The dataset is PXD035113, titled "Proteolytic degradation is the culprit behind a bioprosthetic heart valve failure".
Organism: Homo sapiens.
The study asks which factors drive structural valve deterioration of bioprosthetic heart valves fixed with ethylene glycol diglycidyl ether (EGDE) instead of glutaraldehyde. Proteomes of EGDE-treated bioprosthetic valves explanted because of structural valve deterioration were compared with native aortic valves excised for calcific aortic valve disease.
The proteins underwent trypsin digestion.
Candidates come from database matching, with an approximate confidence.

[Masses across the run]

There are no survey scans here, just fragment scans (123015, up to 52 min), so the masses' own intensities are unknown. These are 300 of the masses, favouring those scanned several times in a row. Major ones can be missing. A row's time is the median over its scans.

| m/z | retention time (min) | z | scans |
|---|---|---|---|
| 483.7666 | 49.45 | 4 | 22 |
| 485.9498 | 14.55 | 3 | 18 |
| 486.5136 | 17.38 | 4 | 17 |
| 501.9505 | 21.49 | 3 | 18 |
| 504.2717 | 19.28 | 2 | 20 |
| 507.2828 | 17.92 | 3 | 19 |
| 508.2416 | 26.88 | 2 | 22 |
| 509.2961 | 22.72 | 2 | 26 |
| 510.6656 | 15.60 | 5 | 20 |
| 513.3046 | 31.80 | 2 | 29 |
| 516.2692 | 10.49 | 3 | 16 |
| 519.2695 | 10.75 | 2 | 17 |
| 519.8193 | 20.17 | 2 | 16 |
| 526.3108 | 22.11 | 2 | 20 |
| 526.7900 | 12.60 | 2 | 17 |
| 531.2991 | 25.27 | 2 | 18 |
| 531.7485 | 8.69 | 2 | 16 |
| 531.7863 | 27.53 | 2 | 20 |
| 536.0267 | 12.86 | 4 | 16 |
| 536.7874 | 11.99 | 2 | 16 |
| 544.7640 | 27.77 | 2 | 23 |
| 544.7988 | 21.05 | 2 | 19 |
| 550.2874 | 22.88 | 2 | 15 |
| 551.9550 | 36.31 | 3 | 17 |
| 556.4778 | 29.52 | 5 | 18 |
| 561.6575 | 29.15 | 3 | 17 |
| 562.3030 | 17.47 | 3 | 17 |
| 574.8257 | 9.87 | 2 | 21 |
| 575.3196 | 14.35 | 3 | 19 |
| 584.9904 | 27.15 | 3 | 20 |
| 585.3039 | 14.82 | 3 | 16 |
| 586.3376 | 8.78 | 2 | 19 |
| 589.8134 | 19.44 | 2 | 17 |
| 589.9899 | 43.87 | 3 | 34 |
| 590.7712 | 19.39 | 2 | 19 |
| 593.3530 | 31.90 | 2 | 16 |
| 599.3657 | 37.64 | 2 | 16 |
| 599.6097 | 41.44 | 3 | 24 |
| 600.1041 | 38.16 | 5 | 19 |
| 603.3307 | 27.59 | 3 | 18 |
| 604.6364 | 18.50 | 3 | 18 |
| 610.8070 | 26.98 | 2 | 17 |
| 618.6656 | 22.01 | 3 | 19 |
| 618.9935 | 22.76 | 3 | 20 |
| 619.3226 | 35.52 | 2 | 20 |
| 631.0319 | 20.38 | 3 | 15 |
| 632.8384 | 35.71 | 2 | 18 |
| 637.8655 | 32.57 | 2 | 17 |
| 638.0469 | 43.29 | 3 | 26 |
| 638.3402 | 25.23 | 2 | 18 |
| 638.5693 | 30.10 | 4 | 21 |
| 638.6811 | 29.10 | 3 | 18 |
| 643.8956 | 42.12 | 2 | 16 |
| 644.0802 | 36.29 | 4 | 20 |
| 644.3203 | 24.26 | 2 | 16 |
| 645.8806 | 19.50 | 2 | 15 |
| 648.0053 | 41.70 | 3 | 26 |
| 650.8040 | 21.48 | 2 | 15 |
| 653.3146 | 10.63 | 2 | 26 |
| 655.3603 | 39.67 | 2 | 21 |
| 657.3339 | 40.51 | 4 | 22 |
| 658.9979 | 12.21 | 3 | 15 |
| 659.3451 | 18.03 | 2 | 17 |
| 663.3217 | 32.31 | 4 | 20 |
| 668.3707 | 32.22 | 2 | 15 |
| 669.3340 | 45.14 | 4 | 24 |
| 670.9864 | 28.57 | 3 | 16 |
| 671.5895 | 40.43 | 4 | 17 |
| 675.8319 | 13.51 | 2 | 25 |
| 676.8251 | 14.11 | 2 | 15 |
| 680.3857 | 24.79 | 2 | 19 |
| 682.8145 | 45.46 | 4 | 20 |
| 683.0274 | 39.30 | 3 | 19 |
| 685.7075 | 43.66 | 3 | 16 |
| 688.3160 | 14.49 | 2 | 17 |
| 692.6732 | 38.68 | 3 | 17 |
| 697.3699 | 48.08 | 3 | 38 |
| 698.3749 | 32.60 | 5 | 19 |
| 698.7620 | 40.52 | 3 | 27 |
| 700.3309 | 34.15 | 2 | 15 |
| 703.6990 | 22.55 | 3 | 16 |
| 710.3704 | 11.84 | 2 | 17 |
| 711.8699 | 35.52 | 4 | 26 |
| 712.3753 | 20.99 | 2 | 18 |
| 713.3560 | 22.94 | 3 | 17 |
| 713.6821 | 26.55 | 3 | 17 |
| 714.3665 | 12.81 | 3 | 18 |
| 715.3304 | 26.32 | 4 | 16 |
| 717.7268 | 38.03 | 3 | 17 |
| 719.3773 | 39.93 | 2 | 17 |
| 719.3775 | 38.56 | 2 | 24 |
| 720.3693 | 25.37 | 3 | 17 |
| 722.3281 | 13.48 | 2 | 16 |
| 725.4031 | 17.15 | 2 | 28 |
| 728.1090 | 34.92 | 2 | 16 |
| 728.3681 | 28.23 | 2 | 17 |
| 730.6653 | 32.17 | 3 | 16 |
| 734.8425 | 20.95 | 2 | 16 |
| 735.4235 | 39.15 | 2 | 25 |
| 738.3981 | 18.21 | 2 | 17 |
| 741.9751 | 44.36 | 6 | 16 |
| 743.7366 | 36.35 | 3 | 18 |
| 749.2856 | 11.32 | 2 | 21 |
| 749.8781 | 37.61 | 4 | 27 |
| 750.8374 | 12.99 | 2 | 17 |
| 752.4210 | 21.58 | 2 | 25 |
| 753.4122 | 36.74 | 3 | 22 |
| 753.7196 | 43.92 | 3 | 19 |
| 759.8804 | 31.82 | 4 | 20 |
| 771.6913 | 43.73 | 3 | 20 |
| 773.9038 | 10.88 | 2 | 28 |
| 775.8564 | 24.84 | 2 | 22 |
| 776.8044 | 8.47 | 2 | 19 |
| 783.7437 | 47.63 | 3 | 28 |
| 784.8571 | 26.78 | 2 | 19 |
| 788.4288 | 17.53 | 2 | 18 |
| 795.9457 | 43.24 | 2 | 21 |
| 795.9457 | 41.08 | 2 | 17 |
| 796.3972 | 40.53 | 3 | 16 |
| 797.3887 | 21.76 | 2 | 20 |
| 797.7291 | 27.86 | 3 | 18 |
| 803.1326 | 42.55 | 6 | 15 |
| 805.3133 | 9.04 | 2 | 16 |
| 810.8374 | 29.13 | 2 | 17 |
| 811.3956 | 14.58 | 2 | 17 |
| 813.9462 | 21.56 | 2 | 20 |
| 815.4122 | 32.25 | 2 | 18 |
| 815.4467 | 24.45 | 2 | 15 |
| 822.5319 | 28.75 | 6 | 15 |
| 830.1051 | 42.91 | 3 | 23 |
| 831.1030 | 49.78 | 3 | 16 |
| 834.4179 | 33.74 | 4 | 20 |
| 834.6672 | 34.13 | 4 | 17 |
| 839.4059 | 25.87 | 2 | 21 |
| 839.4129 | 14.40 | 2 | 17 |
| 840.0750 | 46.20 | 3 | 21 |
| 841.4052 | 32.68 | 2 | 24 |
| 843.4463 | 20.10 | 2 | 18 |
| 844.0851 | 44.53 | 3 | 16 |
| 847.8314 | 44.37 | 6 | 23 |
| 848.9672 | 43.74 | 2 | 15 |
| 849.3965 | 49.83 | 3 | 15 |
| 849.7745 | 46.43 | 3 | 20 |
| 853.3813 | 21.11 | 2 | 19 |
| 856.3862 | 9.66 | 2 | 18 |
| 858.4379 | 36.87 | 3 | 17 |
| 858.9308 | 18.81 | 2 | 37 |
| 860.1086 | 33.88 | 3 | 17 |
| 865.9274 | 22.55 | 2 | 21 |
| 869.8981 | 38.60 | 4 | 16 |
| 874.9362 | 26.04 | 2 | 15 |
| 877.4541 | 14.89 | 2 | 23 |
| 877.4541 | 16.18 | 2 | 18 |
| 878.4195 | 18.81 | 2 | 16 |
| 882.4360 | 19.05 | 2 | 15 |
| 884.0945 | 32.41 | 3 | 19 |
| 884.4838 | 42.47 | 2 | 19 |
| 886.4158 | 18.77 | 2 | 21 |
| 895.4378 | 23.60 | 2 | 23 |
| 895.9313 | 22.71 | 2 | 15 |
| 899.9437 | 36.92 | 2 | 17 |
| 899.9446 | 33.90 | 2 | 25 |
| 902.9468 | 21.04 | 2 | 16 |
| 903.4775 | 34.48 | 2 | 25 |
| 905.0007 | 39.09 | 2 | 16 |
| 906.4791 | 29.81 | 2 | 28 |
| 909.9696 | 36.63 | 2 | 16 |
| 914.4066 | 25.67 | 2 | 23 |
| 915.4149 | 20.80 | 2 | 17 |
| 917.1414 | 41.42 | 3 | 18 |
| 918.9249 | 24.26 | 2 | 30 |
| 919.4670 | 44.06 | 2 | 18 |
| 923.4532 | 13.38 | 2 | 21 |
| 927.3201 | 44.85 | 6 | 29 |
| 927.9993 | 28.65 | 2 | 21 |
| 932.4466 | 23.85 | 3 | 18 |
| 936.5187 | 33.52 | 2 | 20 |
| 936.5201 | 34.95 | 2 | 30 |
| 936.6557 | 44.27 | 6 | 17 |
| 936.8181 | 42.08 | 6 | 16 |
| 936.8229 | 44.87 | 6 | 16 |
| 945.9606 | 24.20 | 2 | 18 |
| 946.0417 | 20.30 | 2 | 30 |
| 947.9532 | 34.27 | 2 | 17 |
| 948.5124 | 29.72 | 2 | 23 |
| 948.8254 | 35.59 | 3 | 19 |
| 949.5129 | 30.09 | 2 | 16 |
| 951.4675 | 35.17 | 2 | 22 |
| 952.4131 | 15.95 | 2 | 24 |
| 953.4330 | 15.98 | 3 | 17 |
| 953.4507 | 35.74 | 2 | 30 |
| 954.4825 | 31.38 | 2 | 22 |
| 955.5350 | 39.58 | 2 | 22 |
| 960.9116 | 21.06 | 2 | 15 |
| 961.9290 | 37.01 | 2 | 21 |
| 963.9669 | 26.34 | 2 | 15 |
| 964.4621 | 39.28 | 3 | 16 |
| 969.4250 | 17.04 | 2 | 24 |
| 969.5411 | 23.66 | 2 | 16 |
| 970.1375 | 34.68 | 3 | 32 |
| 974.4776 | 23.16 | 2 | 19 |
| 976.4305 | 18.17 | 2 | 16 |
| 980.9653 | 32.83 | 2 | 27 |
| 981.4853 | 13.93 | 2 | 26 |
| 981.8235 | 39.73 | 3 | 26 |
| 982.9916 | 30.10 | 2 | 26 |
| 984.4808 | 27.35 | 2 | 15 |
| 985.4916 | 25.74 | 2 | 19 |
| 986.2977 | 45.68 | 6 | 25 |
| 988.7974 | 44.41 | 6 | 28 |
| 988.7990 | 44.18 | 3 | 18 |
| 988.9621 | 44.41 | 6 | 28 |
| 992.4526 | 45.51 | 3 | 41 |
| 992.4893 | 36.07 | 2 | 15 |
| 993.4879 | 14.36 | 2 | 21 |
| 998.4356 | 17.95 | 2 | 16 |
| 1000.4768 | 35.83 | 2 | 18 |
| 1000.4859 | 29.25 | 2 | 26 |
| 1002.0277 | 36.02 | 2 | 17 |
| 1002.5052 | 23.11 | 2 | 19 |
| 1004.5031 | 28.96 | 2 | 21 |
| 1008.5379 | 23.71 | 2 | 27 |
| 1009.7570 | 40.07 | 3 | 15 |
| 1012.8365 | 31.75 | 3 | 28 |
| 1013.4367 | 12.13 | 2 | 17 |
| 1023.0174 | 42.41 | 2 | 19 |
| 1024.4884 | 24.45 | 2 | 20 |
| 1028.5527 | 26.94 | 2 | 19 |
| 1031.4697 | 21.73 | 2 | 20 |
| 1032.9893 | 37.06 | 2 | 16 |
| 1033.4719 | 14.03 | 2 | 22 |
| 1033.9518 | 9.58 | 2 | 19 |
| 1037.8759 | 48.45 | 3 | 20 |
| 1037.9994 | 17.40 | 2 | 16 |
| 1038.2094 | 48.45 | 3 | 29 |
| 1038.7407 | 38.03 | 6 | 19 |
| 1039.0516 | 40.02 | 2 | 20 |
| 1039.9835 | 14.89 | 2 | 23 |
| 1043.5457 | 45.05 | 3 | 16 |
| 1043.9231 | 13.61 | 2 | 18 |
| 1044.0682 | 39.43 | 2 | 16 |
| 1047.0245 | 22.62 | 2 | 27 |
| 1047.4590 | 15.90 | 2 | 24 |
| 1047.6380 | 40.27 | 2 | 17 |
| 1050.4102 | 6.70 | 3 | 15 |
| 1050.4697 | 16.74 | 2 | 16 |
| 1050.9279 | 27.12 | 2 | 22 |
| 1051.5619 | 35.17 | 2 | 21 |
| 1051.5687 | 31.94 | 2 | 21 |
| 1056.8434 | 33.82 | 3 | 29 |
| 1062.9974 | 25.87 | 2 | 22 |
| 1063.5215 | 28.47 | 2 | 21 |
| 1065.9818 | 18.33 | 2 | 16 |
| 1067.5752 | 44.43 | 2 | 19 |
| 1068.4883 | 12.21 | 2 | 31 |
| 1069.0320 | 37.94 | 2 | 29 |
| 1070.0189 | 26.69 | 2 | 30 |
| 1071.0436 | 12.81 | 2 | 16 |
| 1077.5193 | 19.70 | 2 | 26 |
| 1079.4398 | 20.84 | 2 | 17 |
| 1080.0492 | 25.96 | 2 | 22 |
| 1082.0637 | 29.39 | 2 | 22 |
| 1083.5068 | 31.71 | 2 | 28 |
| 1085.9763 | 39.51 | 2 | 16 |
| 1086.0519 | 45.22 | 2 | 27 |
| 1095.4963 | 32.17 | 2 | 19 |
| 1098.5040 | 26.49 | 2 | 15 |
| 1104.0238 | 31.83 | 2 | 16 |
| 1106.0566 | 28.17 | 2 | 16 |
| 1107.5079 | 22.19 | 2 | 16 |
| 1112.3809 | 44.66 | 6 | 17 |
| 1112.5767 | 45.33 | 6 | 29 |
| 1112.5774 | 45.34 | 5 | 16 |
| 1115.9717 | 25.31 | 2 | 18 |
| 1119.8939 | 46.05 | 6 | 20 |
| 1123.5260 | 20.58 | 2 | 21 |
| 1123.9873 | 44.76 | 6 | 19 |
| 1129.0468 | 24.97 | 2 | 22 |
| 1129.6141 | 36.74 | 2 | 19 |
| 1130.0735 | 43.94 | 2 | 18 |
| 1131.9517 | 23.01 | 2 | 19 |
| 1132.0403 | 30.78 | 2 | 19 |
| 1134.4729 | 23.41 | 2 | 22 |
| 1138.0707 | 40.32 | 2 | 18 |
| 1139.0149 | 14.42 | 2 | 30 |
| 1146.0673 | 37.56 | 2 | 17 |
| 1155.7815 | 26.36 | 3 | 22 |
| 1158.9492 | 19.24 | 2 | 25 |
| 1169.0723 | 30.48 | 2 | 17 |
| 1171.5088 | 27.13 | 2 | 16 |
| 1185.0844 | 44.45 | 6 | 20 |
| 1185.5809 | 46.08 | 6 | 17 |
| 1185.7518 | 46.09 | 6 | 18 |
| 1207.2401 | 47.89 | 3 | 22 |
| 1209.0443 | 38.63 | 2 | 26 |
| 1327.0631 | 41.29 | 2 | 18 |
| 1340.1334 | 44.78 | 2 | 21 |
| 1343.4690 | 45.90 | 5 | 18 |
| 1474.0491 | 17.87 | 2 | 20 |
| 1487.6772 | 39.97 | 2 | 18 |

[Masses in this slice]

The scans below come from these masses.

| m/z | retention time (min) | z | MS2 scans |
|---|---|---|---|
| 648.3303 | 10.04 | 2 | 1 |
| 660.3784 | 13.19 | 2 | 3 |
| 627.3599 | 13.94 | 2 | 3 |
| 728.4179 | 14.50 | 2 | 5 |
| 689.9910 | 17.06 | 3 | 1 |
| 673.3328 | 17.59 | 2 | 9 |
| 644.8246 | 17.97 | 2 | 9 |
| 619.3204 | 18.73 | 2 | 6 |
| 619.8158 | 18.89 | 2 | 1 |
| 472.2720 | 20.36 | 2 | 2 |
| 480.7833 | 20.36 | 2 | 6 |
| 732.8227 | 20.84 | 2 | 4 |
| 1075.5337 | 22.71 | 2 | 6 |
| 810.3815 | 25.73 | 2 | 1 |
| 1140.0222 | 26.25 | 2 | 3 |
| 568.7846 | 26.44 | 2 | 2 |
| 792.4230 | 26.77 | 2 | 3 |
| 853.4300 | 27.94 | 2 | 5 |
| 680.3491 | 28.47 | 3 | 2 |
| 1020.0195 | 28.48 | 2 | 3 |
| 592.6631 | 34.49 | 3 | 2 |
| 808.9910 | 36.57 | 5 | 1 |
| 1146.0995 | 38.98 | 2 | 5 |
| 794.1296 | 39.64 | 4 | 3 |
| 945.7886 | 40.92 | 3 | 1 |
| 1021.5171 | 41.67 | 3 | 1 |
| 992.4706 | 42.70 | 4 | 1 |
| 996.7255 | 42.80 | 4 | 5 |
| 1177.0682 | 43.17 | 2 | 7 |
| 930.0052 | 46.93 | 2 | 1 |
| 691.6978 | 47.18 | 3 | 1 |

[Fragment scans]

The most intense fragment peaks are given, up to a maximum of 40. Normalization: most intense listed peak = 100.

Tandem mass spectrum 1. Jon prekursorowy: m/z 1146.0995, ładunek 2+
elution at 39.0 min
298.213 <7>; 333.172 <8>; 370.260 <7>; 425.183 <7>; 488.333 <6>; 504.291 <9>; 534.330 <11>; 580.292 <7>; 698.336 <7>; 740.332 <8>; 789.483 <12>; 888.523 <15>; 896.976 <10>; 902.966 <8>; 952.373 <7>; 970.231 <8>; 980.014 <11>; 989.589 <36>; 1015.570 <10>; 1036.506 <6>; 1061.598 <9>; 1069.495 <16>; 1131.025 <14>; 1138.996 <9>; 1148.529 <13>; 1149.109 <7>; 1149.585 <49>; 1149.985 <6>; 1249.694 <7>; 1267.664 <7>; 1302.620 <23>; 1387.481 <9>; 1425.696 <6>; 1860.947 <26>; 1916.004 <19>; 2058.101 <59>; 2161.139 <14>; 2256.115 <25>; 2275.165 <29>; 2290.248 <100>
What each peak is:
333.172,y3
1302.620,y12
989.589,b9
1249.694,b11
980.014,b18 2+
2058.101,b19
298.213,internal ALL
Putative IDs:
1) RYTIAALLSPYSYSTTAVVTN (0.55)

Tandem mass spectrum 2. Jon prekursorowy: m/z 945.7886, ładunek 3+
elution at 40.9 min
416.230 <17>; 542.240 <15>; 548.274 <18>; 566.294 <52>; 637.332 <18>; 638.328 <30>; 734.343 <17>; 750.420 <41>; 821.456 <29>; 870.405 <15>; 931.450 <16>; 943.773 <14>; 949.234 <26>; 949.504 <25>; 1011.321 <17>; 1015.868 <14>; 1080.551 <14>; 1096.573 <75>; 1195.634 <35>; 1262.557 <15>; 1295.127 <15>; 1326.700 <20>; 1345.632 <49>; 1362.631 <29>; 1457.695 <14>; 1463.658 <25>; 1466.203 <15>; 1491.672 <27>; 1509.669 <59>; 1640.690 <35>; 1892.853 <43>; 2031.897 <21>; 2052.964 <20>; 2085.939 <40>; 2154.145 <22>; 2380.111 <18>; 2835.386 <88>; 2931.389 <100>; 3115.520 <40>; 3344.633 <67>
What each peak is:
566.294,y4
637.332,y5
750.420,y6
821.456,y7
949.504,y8
1096.573,y9
1195.634,y10
1326.700,y11
1362.631,b13
1509.669,b14
1640.690,b15
870.405,b16 2+
2085.939,b19
1491.672,b14-H2O
2380.111,b22-H2O
Putative IDs:
1) RYYGGGYGSTQATFMVFQALAQYQK (0.90)

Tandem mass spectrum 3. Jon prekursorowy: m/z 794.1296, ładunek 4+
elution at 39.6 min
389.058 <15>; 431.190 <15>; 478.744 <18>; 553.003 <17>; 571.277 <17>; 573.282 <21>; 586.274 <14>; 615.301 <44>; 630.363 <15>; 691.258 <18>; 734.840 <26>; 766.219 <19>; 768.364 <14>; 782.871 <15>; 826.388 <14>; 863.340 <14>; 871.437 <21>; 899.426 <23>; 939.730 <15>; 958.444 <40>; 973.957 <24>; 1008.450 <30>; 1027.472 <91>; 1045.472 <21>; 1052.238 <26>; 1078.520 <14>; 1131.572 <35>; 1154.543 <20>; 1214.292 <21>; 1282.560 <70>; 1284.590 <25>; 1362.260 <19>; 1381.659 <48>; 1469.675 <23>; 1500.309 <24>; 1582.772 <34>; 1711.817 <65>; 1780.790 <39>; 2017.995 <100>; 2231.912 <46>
What each peak is:
1282.560,y11
1381.659,y12
734.840,y13 2+
899.426,y16 2+
958.444,b8
1045.472,b9
615.301,b11 2+
431.190,y7-NH3 2+
1008.450,y8-NH3
782.871,y14-NH3 2+
1780.790,y16-NH3
1027.472,b9-H2O
Putative IDs:
1) C[Carbamidomethyl]LGYHLDVSLAFSEISVGAEFNKDDC[Carbamidomethyl]VK (0.90)

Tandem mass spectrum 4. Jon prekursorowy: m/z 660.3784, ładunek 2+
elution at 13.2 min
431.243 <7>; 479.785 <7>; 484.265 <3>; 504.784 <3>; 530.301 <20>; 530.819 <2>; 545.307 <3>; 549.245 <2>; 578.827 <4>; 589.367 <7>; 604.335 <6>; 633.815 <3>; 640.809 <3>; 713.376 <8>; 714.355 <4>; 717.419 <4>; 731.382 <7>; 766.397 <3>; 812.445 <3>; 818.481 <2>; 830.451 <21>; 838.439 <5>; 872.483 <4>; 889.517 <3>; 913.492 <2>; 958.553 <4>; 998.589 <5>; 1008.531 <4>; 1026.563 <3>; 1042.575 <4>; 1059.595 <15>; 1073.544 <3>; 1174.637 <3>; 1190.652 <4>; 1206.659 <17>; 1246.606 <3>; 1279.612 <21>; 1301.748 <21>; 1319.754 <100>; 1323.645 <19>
What each peak is:
431.243,y3
731.382,y6
830.451,y7
958.553,y8
479.785,y8 2+
1059.595,y9
530.301,y9 2+
1206.659,y10
589.367,b5
717.419,b6
818.481,b7
889.517,b8
1026.563,b9
484.265,y4-H2O
713.376,y6-H2O
714.355,y6-NH3
812.445,y7-H2O
1042.575,y9-NH3
872.483,b8-NH3
504.784,b9-H2O 2+
1319.754,precursor
Putative IDs:
1) IFTKVQTAHFK (0.99)

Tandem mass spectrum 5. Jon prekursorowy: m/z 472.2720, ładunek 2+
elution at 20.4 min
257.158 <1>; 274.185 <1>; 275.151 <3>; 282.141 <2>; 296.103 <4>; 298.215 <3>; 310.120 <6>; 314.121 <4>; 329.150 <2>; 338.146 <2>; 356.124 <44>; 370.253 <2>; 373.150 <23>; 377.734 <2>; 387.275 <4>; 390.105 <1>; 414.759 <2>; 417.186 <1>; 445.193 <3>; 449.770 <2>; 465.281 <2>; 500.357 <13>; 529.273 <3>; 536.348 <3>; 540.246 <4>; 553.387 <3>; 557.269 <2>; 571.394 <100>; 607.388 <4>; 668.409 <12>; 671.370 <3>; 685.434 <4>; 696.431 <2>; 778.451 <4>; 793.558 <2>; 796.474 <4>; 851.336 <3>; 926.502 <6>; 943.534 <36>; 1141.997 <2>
What each peak is:
274.185,y2
387.275,y3
500.357,y4
571.394,y5
685.434,y6
796.474,y7
373.150,b3
557.269,b5
257.158,y2-NH3
668.409,y6-NH3
356.124,b3-NH3
540.246,b5-NH3
529.273,a5
943.534,precursor
298.215,internal ALL
Putative IDs:
1) FQ[Ammonia-loss]NALLVR (0.65)

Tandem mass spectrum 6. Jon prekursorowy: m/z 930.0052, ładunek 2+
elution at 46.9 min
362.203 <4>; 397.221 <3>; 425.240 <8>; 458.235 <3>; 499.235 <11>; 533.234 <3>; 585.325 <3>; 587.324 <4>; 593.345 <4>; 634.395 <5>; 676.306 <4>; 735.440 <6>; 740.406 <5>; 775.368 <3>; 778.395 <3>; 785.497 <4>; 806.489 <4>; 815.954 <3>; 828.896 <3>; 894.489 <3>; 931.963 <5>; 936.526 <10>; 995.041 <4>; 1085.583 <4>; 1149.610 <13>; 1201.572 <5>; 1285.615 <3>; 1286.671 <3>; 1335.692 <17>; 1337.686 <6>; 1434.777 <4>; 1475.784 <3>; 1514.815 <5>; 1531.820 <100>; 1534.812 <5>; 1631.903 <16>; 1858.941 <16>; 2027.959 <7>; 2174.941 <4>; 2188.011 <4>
What each peak is:
634.395,y5
735.440,y6
806.489,y7
1149.610,y10
1335.692,y11
1434.777,y12
1531.820,y13
815.954,y14 2+
425.240,b4
1514.815,y13-NH3
Putative IDs:
1) LDVPVWDVEATLNFLK (0.99)

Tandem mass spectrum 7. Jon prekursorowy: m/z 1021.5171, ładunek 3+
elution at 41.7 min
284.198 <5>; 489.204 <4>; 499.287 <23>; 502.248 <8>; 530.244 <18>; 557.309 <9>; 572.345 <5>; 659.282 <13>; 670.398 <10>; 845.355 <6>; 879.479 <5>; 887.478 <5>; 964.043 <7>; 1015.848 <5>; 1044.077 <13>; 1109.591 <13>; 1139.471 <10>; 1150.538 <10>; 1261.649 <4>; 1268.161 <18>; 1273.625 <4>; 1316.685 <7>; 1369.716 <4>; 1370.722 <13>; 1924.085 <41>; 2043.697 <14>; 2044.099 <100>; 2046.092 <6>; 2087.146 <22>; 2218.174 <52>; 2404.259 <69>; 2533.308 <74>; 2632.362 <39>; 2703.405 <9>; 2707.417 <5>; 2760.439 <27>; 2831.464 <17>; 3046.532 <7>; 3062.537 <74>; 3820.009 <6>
What each peak is:
1924.085,y18
2087.146,y19
1044.077,y19 2+
2218.174,y20
1109.591,y20 2+
2404.259,y21
2533.308,y22
2632.362,y23
1316.685,y23 2+
2703.405,y24
2760.439,y25
2831.464,y26
530.244,b6
659.282,b7
845.355,b8
1139.471,b10
502.248,a6
1015.848,precursor-NH3 3+
3062.537,precursor
Putative IDs:
1) C[Carbamidomethyl]AAGAVEWMYPTGALIVNLRPNTFSPAR (0.90)
Probably mixed in: VALIC[Carbamidomethyl]LPPEWYVVPPGTK (2+, m/z 1020.05): b3 284.198, y5 499.287, b5 557.309, b6 670.398, y12 1369.716

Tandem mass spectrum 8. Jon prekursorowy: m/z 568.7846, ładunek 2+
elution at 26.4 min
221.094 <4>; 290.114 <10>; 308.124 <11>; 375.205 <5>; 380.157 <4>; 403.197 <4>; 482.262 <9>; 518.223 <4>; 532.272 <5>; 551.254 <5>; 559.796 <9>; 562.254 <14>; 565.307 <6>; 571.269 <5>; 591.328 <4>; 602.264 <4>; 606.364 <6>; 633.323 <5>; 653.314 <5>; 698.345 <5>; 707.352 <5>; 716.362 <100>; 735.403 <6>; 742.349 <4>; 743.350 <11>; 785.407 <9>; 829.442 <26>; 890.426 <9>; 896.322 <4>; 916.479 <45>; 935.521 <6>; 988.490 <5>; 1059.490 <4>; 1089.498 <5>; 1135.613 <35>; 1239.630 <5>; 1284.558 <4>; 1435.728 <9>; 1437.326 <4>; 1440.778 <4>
What each peak is:
482.262,y4
716.362,y6
829.442,y7
916.479,y8
221.094,b2
308.124,b3
698.345,y6-H2O
290.114,b3-H2O
403.197,b4-H2O
Putative IDs:
1) GYSIFSYATK (0.90)

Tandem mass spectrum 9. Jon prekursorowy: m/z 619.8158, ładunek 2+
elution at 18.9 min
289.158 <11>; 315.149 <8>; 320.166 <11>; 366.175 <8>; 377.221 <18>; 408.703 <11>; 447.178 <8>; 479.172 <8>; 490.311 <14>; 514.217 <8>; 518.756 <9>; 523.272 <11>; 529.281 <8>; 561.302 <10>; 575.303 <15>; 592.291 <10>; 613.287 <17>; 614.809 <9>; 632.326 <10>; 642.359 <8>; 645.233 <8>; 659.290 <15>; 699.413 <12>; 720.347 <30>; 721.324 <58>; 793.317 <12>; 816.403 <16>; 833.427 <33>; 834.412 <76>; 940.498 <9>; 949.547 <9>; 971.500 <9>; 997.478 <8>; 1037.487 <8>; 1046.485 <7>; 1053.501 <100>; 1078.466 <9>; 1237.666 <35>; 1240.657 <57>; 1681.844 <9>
What each peak is:
523.272,y4
721.324,y6
834.412,y7
997.478,y8
816.403,y7-H2O
408.703,y7-H2O 2+
1037.487,y9-NH3
518.756,y9-H2O 2+
1046.485,b10-H2O
Putative IDs:
1) AIGYLN[Ammonia-loss]TGYQR (0.35)

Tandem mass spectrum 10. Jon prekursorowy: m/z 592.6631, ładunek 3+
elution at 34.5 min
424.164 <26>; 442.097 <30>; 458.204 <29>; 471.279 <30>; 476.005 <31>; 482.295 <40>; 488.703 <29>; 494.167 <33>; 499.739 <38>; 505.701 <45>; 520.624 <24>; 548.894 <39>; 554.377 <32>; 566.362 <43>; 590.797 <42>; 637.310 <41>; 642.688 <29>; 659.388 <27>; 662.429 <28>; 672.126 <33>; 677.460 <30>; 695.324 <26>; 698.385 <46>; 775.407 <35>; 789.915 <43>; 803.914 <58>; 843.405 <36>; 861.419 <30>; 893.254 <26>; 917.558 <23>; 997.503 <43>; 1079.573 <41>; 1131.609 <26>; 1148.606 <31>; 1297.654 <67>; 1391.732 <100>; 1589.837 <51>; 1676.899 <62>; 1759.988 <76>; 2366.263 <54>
What each peak is: none made
Putative IDs: unknown

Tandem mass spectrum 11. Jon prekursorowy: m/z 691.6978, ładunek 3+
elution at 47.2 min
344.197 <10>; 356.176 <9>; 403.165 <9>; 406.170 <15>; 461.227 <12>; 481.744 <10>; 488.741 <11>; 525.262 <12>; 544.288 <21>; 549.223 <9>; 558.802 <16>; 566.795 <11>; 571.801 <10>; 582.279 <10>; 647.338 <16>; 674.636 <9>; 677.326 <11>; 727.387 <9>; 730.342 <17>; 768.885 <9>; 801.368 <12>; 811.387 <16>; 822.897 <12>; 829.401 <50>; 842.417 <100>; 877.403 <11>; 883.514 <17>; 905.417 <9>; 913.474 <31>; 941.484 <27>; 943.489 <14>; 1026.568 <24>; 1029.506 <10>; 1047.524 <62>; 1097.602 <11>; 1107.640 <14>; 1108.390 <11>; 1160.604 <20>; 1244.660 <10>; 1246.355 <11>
What each peak is:
913.474,y7
1026.568,y8
1097.602,y9
1244.660,y10
730.342,b6
829.401,b7
488.741,b8 2+
1047.524,b9
1160.604,b10
811.387,b7-H2O
1029.506,b9-H2O
571.801,b10-H2O 2+
Putative IDs:
1) ELDRDTVFALVN[Ammonia-loss]YIFFK (0.30)

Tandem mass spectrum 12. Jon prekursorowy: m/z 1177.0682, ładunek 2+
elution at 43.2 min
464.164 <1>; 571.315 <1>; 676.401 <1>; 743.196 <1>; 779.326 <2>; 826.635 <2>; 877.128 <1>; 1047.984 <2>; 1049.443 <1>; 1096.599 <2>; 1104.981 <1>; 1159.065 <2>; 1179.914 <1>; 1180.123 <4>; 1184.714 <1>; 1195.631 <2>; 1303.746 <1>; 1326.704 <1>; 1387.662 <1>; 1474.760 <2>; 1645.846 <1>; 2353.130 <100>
What each peak is:
1096.599,y9
1195.631,y10
1326.704,y11
1645.846,y14
779.326,b9
2353.130,precursor
Putative IDs:
1) GGGYGSTQATFMVFQALAQYQK (0.60)

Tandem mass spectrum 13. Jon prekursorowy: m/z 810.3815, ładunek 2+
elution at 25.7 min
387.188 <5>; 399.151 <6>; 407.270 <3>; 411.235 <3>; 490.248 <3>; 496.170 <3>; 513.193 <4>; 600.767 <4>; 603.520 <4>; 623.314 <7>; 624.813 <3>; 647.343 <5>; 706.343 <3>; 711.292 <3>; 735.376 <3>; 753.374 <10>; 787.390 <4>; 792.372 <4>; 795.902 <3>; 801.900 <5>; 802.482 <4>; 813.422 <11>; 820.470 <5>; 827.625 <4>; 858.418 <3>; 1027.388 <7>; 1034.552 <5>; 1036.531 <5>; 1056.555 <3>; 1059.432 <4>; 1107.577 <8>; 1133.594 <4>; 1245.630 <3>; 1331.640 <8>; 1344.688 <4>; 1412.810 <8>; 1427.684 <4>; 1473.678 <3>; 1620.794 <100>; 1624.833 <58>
What each peak is:
407.270,y3
753.374,y5
1107.577,y8
513.193,b5
496.170,b5-NH3
Putative IDs:
1) NPDADEKPWC[Carbamidomethyl]FIK (0.90)

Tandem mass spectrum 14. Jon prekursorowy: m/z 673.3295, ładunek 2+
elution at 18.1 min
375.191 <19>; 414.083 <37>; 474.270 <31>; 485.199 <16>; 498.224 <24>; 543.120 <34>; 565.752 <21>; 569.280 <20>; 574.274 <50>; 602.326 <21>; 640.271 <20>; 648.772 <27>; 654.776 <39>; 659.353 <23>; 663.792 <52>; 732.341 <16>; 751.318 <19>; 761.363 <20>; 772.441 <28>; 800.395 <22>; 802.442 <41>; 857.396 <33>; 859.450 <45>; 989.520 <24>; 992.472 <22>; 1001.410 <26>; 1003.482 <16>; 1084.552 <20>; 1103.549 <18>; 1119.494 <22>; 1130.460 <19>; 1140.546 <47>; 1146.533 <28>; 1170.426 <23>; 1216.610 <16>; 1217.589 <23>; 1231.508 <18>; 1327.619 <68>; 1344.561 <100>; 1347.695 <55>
What each peak is:
474.270,y4
602.326,y5
802.442,y7
1103.549,y9
1216.610,y10
Putative IDs:
1) ELD[Carbamidomethyl]ESLQVAER (0.20)
2) ELDE[Carbamidomethyl]SLQVAER (0.15)

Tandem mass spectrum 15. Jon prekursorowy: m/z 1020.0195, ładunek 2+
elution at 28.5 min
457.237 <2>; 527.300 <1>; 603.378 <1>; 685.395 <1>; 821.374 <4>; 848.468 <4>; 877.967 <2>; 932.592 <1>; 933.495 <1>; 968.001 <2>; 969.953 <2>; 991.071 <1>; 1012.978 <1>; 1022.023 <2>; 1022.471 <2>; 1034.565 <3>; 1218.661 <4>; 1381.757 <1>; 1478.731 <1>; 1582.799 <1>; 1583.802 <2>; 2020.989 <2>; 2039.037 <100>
What each peak is:
685.395,y6
848.468,y7
1218.661,y10
1582.799,y13
457.237,b5
821.374,b8
1478.731,y12-NH3
2039.037,precursor
Putative IDs:
1) ASQGISNYLAWYQQKPGK (0.60)

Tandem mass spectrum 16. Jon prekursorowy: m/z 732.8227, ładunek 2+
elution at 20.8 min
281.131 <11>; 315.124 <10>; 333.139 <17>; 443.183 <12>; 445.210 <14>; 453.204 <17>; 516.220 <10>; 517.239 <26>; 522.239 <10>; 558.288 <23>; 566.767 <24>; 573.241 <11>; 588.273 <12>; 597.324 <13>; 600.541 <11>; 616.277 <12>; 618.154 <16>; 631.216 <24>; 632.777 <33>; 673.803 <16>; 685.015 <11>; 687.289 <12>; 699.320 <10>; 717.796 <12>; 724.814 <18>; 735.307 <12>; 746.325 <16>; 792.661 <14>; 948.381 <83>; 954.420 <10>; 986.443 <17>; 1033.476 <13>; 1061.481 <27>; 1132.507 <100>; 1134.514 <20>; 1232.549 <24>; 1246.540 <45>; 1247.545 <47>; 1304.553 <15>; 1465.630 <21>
What each peak is:
333.139,y3
746.325,b7
948.381,b9
1061.481,b10
1132.507,b11
566.767,b11 2+
1247.545,b12
315.124,y3-H2O
522.239,b10-H2O 2+
1033.476,a10
Putative IDs:
1) FFGHGAEDSLADQA (0.65)

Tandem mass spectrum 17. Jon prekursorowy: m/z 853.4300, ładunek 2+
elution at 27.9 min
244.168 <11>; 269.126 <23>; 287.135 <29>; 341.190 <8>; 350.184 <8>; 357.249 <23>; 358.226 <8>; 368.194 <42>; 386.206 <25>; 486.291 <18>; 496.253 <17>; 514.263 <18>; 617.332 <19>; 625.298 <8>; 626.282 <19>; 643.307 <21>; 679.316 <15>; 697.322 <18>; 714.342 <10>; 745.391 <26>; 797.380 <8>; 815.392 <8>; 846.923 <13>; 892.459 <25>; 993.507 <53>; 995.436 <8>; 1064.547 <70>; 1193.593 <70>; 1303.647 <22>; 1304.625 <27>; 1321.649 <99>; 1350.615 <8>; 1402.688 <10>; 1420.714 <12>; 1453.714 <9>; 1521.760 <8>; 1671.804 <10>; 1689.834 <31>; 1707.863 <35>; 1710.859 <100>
What each peak is:
244.168,y2
357.249,y3
486.291,y4
617.332,y5
745.391,y6
892.459,y7
993.507,y8
1064.547,y9
1193.593,y10
496.253,b5-NH3
625.298,b6-NH3
797.380,b8-NH3
Putative IDs:
1) ADAVREATFQMELPK (0.99)

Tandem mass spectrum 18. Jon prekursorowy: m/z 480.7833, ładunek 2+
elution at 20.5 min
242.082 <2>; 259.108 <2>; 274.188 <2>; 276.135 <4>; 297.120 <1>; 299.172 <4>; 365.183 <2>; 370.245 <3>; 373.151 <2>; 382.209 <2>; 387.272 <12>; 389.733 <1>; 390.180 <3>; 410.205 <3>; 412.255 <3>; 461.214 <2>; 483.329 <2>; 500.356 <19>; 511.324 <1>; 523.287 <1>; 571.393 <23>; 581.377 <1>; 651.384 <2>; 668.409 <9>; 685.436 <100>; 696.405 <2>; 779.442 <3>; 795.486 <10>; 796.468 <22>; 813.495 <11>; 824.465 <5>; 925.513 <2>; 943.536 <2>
What each peak is:
274.188,y2
387.272,y3
500.356,y4
571.393,y5
685.436,y6
813.495,y7
276.135,b2
390.180,b3
461.214,b4
370.245,y3-NH3
483.329,y4-NH3
668.409,y6-NH3
796.468,y7-NH3
259.108,b2-NH3
373.151,b3-NH3
299.172,internal NAL
412.255,internal NALL
Putative IDs:
1) FQNALLVR (0.50)
2) FQNALIVR (0.50)

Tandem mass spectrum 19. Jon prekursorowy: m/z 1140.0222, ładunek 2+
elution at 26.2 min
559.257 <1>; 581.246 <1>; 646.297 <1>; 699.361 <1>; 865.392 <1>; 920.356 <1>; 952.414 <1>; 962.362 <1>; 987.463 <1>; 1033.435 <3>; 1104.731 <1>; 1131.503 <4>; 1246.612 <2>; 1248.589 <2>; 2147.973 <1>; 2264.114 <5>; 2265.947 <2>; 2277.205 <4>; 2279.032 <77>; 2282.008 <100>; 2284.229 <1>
What each peak is:
1246.612,y11
559.257,b5
646.297,b6
920.356,b8
1033.435,b9
2147.973,b19
1131.503,precursor-NH3 2+
Putative IDs:
1) TPC[Carbamidomethyl]TVSC[Carbamidomethyl]NIPVVSGKEC[Carbamidomethyl]EEI (0.90)

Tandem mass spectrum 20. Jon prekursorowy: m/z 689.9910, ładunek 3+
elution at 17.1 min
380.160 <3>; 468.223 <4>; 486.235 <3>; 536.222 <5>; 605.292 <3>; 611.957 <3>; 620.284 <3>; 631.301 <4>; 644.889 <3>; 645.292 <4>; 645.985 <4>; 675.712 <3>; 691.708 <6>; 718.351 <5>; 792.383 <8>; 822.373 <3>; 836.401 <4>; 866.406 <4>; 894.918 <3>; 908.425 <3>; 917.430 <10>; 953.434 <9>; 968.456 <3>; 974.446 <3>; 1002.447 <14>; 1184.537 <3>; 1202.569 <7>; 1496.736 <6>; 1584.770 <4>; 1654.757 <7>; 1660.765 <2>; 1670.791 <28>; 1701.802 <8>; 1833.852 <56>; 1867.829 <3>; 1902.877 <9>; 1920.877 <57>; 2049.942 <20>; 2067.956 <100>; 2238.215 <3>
What each peak is:
866.406,y7
953.434,y8
1496.736,y13
792.383,y14 2+
1670.791,y15
1833.852,y16
917.430,y16 2+
611.957,y16 3+
1920.877,y17
1002.447,b9
1202.569,b11
645.292,b12 2+
1660.765,b15
968.456,b17 2+
468.223,y8-H2O 2+
908.425,y16-H2O 2+
1902.877,y17-H2O
380.160,b3-H2O
1184.537,b11-H2O
822.373,b15-NH3 2+
974.446,a9
2067.956,precursor
Putative IDs:
1) FSYSSGHVHLSSENKFQN (0.99)

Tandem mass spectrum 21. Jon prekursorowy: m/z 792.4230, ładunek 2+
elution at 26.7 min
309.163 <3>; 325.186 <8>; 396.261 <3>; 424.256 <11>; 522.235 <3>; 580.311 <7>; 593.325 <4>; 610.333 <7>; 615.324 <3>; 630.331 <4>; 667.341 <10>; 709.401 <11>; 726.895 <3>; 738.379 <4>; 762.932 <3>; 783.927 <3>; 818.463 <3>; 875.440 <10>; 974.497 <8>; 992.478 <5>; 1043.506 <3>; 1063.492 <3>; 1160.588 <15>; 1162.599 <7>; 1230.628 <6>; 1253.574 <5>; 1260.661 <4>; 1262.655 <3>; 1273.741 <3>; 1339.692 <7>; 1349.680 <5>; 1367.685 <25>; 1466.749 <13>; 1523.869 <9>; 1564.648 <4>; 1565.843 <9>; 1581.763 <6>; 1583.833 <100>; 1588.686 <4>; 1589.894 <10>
What each peak is:
580.311,y5
667.341,y6
738.379,y7
875.440,y8
974.497,y9
1160.588,y10
630.331,y11 2+
325.186,b3
424.256,b4
610.333,b5
709.401,b6
1230.628,b11
1367.685,b12
1466.749,b13
1349.680,b12-H2O
396.261,a4
1339.692,a12
1583.833,precursor
Putative IDs:
1) NPLVWVHASPEHVV (0.99)

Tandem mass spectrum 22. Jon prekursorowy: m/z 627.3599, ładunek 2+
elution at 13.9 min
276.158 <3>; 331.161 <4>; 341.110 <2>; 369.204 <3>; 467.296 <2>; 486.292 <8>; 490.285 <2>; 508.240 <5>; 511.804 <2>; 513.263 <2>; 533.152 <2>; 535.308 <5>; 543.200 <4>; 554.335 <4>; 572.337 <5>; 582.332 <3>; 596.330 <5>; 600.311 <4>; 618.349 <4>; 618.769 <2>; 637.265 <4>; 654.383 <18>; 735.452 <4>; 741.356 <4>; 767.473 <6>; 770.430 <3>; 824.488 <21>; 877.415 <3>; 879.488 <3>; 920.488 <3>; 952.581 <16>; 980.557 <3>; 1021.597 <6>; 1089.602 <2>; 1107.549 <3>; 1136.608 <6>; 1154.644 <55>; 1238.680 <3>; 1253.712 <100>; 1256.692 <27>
What each peak is:
276.158,y2
486.292,y4
654.383,y6
767.473,y7
824.488,y8
952.581,y9
1154.644,y11
582.332,b6-H2O
1089.602,b11-H2O
618.349,precursor-H2O 2+
1253.712,precursor
331.161,internal SN[Deamidated]K
Putative IDs:
1) VSN[Deamidated]KGLPAPIEK (0.98)

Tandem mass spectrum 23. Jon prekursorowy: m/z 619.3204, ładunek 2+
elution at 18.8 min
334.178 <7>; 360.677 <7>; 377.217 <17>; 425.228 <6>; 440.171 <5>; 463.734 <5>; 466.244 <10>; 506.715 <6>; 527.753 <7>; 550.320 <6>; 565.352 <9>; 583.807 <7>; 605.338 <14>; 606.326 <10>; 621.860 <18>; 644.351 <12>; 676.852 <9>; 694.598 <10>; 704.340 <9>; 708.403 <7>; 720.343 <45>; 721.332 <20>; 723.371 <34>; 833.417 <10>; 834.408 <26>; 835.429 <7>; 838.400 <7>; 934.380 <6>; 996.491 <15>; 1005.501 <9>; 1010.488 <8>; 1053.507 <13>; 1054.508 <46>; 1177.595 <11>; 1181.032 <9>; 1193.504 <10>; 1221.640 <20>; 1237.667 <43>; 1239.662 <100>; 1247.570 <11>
What each peak is:
466.244,y3
720.343,y6
360.677,y6 2+
833.417,y7
996.491,y8
1053.507,y9
583.807,y10 2+
Putative IDs:
1) AIGYLNT[Dehydrated]GYQR (0.85)

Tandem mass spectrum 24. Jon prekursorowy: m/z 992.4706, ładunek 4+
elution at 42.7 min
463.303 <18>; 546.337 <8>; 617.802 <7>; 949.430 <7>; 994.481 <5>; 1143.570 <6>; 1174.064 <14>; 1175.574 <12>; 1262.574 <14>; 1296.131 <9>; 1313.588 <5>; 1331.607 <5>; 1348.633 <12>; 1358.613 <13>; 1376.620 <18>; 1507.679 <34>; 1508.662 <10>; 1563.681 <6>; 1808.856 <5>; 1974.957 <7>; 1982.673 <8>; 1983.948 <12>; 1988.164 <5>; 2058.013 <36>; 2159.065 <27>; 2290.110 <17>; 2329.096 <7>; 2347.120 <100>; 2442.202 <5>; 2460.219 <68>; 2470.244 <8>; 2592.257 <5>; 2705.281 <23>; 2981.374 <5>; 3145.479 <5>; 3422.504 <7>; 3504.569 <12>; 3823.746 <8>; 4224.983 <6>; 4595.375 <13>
What each peak is:
949.430,y7
2058.013,y17
2159.065,y18
2290.110,y19
2347.120,y20
1174.064,y20 2+
2460.219,y21
1296.131,y22 2+
2705.281,y23
3504.569,y31
463.303,b4
1262.574,b12
1376.620,b13
1507.679,b14
2329.096,y20-H2O
2442.202,y21-H2O
546.337,b5-H2O
1358.613,b13-H2O
1348.633,a13
1983.948,precursor 2+
Putative IDs:
1) HLIVTPSGC[Carbamidomethyl]GEQ[Ammonia-loss]NMIGMTPTVIAVHYLDETEQWEK (0.30)
2) HLIVTPSGC[Carbamidomethyl]GEQN[Ammonia-loss]MIGMTPTVIAVHYLDETEQWEK (0.05)

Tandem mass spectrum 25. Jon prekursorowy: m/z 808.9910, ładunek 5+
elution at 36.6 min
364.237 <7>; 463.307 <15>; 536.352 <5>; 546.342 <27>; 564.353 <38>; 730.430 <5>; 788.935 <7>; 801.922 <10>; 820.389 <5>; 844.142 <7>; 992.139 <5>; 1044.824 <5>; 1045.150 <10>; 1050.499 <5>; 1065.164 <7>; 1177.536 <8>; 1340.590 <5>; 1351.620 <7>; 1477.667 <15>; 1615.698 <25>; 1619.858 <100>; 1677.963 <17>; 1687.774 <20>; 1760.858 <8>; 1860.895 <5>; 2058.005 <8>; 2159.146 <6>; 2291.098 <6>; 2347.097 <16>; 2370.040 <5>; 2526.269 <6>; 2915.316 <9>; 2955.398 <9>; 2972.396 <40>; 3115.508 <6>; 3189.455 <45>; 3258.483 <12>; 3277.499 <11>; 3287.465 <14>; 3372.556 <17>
What each peak is: none made
Putative IDs: no peptide assigned

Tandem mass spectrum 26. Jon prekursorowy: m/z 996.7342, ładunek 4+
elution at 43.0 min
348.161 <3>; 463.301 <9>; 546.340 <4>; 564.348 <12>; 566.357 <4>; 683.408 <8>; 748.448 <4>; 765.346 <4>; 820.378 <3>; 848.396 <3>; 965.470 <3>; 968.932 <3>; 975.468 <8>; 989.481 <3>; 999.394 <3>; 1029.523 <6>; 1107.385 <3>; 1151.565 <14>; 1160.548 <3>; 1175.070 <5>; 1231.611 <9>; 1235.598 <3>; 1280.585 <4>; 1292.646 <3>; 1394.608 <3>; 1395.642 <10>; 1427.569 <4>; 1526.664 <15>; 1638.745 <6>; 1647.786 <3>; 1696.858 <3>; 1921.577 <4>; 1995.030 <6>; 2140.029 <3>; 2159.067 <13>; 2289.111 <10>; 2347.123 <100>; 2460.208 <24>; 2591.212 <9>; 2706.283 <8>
What each peak is:
820.378,y6
1647.786,y13
1029.523,y17 2+
2159.067,y18
2347.123,y20
2460.208,y21
2591.212,y22
463.301,b4
564.348,b5
748.448,b7
965.470,b9
1151.565,b11
546.340,b5-H2O
1160.548,b22-NH3 2+
Putative IDs:
1) HLIVTPSGC[Carbamidomethyl]GEQNMIGMTPTVIAVHYLDETEQWEK (0.90)

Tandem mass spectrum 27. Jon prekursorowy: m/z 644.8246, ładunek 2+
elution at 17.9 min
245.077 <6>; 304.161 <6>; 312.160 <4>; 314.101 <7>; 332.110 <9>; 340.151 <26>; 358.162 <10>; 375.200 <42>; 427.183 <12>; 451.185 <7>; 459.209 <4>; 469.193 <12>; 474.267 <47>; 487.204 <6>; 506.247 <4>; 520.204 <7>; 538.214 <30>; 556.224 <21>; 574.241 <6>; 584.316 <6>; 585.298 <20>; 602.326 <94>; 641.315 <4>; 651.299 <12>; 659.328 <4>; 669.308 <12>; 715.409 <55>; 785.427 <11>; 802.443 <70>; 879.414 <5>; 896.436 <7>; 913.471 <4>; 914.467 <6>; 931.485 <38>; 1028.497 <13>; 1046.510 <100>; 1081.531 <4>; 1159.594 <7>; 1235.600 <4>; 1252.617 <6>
What each peak is:
304.161,y2
375.200,y3
474.267,y4
602.326,y5
715.409,y6
802.443,y7
931.485,y8
1046.510,y9
1159.594,y10
358.162,b3
487.204,b4
574.241,b5
584.316,y5-H2O
585.298,y5-NH3
913.471,y8-H2O
914.467,y8-NH3
1028.497,y9-H2O
340.151,b3-H2O
469.193,b4-H2O
556.224,b5-H2O
669.308,b6-H2O
896.436,b8-H2O
459.209,a4
245.077,internal DE
314.101,internal DES-H2O
332.110,internal DES
Putative IDs:
1) ELDESLQVAER (0.99)

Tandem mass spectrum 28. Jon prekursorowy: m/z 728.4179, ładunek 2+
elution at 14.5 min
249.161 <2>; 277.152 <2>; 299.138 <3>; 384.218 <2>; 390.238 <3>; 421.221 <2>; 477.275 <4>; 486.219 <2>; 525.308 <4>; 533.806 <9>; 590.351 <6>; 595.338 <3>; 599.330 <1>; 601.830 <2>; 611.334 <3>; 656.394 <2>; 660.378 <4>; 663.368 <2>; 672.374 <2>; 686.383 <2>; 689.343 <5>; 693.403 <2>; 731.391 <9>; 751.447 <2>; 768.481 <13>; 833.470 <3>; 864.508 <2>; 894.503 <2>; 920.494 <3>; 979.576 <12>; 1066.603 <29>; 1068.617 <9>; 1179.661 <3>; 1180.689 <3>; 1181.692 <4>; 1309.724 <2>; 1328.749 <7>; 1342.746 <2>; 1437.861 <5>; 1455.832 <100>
What each peak is:
1066.603,y11
533.806,y11 2+
1179.661,y12
590.351,y12 2+
1342.746,y13
277.152,b2
390.238,b3
686.383,b7
1309.724,b13
663.368,y13-NH3 2+
249.161,a2
1455.832,precursor
Putative IDs:
1) LYIPAGAVDPLQAK (0.35)

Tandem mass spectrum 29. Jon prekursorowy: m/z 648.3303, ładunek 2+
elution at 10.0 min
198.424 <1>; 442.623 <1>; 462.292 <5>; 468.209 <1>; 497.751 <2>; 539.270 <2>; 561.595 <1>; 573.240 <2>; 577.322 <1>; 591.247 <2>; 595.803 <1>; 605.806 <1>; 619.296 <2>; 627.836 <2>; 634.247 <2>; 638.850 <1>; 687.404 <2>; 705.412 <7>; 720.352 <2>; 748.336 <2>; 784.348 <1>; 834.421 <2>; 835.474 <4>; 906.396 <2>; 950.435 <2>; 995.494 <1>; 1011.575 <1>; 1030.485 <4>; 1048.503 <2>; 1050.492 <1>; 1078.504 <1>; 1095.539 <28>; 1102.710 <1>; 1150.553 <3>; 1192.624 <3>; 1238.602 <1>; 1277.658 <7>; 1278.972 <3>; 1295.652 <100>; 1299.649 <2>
What each peak is:
462.292,y4
577.322,y5
705.412,y6
497.751,y8 2+
1095.539,y9
591.247,b5
468.209,b8 2+
1048.503,b9
687.404,y6-H2O
1078.504,y9-NH3
539.270,y9-H2O 2+
595.803,y10-H2O 2+
573.240,b5-H2O
1030.485,b9-H2O
1295.652,precursor
Putative IDs:
1) SLTC[Carbamidomethyl]EKDTLTK (0.99)

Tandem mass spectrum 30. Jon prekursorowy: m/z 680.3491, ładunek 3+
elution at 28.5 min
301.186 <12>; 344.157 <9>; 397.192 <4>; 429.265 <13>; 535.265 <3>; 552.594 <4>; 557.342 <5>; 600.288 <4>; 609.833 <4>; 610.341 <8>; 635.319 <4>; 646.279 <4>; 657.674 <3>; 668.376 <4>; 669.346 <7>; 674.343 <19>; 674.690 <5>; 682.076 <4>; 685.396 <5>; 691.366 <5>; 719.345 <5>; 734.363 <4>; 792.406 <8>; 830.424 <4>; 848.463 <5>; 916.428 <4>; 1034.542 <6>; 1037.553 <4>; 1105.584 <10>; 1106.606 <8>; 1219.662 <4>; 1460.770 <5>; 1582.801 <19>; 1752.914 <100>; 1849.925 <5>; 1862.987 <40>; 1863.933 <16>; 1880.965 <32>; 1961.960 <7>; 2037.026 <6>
What each peak is:
301.186,y3
557.342,y5
685.396,y6
848.463,y7
1034.542,y8
1105.584,y9
609.833,y10 2+
691.366,y11 2+
1582.801,y13
1752.914,y15
1880.965,y16
344.157,b4
668.376,y6-NH3
1863.933,y16-NH3
674.343,precursor-H2O 3+
Putative IDs:
1) ASQGISNYLAWYQQKPGK (0.99)

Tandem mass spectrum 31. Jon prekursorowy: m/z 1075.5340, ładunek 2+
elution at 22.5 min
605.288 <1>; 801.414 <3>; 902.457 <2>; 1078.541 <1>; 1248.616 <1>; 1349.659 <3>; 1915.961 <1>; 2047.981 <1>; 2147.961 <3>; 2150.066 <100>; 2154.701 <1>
What each peak is:
605.288,y5
801.414,y7
902.457,y8
1915.961,y16
1248.616,b10
1349.659,b11
2150.066,precursor
Putative IDs:
1) AYK[Carbamidomethyl]SELEEQLTPVAEETR (0.15)
2) AYKSELE[Carbamidomethyl]EQLTPVAEETR (0.05)
3) AYKSELEE[Carbamidomethyl]QLTPVAEETR (0.05)
4) AYKSE[Carbamidomethyl]LEEQLTPVAEETR (0.05)

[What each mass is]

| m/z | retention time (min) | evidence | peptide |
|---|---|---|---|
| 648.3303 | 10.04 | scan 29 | SLTC[Carbamidomethyl]EKDTLTK |
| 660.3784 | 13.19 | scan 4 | IFTKVQTAHFK |
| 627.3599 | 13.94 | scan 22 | VSN[Deamidated]KGLPAPIEK |
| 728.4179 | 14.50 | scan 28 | LYIPAGAVDPLQAK (only a guess) |
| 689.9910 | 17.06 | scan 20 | FSYSSGHVHLSSENKFQN |
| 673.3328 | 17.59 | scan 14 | ELD[Carbamidomethyl]ESLQVAER (only a guess) |
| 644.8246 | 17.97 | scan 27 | ELDESLQVAER |
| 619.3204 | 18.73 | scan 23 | AIGYLNT[Dehydrated]GYQR |
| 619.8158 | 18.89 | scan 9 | AIGYLN[Ammonia-loss]TGYQR (only a guess) |
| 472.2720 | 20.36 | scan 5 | FQ[Ammonia-loss]NALLVR (uncertain) |
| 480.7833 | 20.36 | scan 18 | FQNALLVR (I or L uncertain) |
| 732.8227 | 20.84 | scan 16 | FFGHGAEDSLADQA (uncertain) |
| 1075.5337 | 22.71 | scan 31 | AYK[Carbamidomethyl]SELEEQLTPVAEETR (only a guess) |
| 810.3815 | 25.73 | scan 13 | NPDADEKPWC[Carbamidomethyl]FIK |
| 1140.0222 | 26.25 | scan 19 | TPC[Carbamidomethyl]TVSC[Carbamidomethyl]NIPVVSGKEC[Carbamidomethyl]EEI |
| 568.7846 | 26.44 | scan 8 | GYSIFSYATK |
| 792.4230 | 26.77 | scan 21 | NPLVWVHASPEHVV |
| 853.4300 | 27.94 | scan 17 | ADAVREATFQMELPK |
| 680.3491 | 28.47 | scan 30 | ASQGISNYLAWYQQKPGK |
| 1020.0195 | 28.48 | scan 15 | ASQGISNYLAWYQQKPGK (uncertain) |
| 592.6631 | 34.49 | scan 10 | unassigned |
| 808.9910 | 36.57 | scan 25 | unassigned |
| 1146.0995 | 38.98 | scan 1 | RYTIAALLSPYSYSTTAVVTN (uncertain) |
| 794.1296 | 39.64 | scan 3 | C[Carbamidomethyl]LGYHLDVSLAFSEISVGAEFNKDDC[Carbamidomethyl]VK |
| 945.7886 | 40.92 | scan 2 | RYYGGGYGSTQATFMVFQALAQYQK |
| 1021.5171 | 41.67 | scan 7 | C[Carbamidomethyl]AAGAVEWMYPTGALIVNLRPNTFSPAR |
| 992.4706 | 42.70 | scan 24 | HLIVTPSGC[Carbamidomethyl]GEQ[Ammonia-loss]NMIGMTPTVIAVHYLDETEQWEK (only a guess) |
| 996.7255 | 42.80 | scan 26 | HLIVTPSGC[Carbamidomethyl]GEQNMIGMTPTVIAVHYLDETEQWEK |
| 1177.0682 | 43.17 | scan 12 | GGGYGSTQATFMVFQALAQYQK (uncertain) |
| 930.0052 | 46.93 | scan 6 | LDVPVWDVEATLNFLK |
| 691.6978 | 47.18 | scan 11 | ELDRDTVFALVN[Ammonia-loss]YIFFK (only a guess) |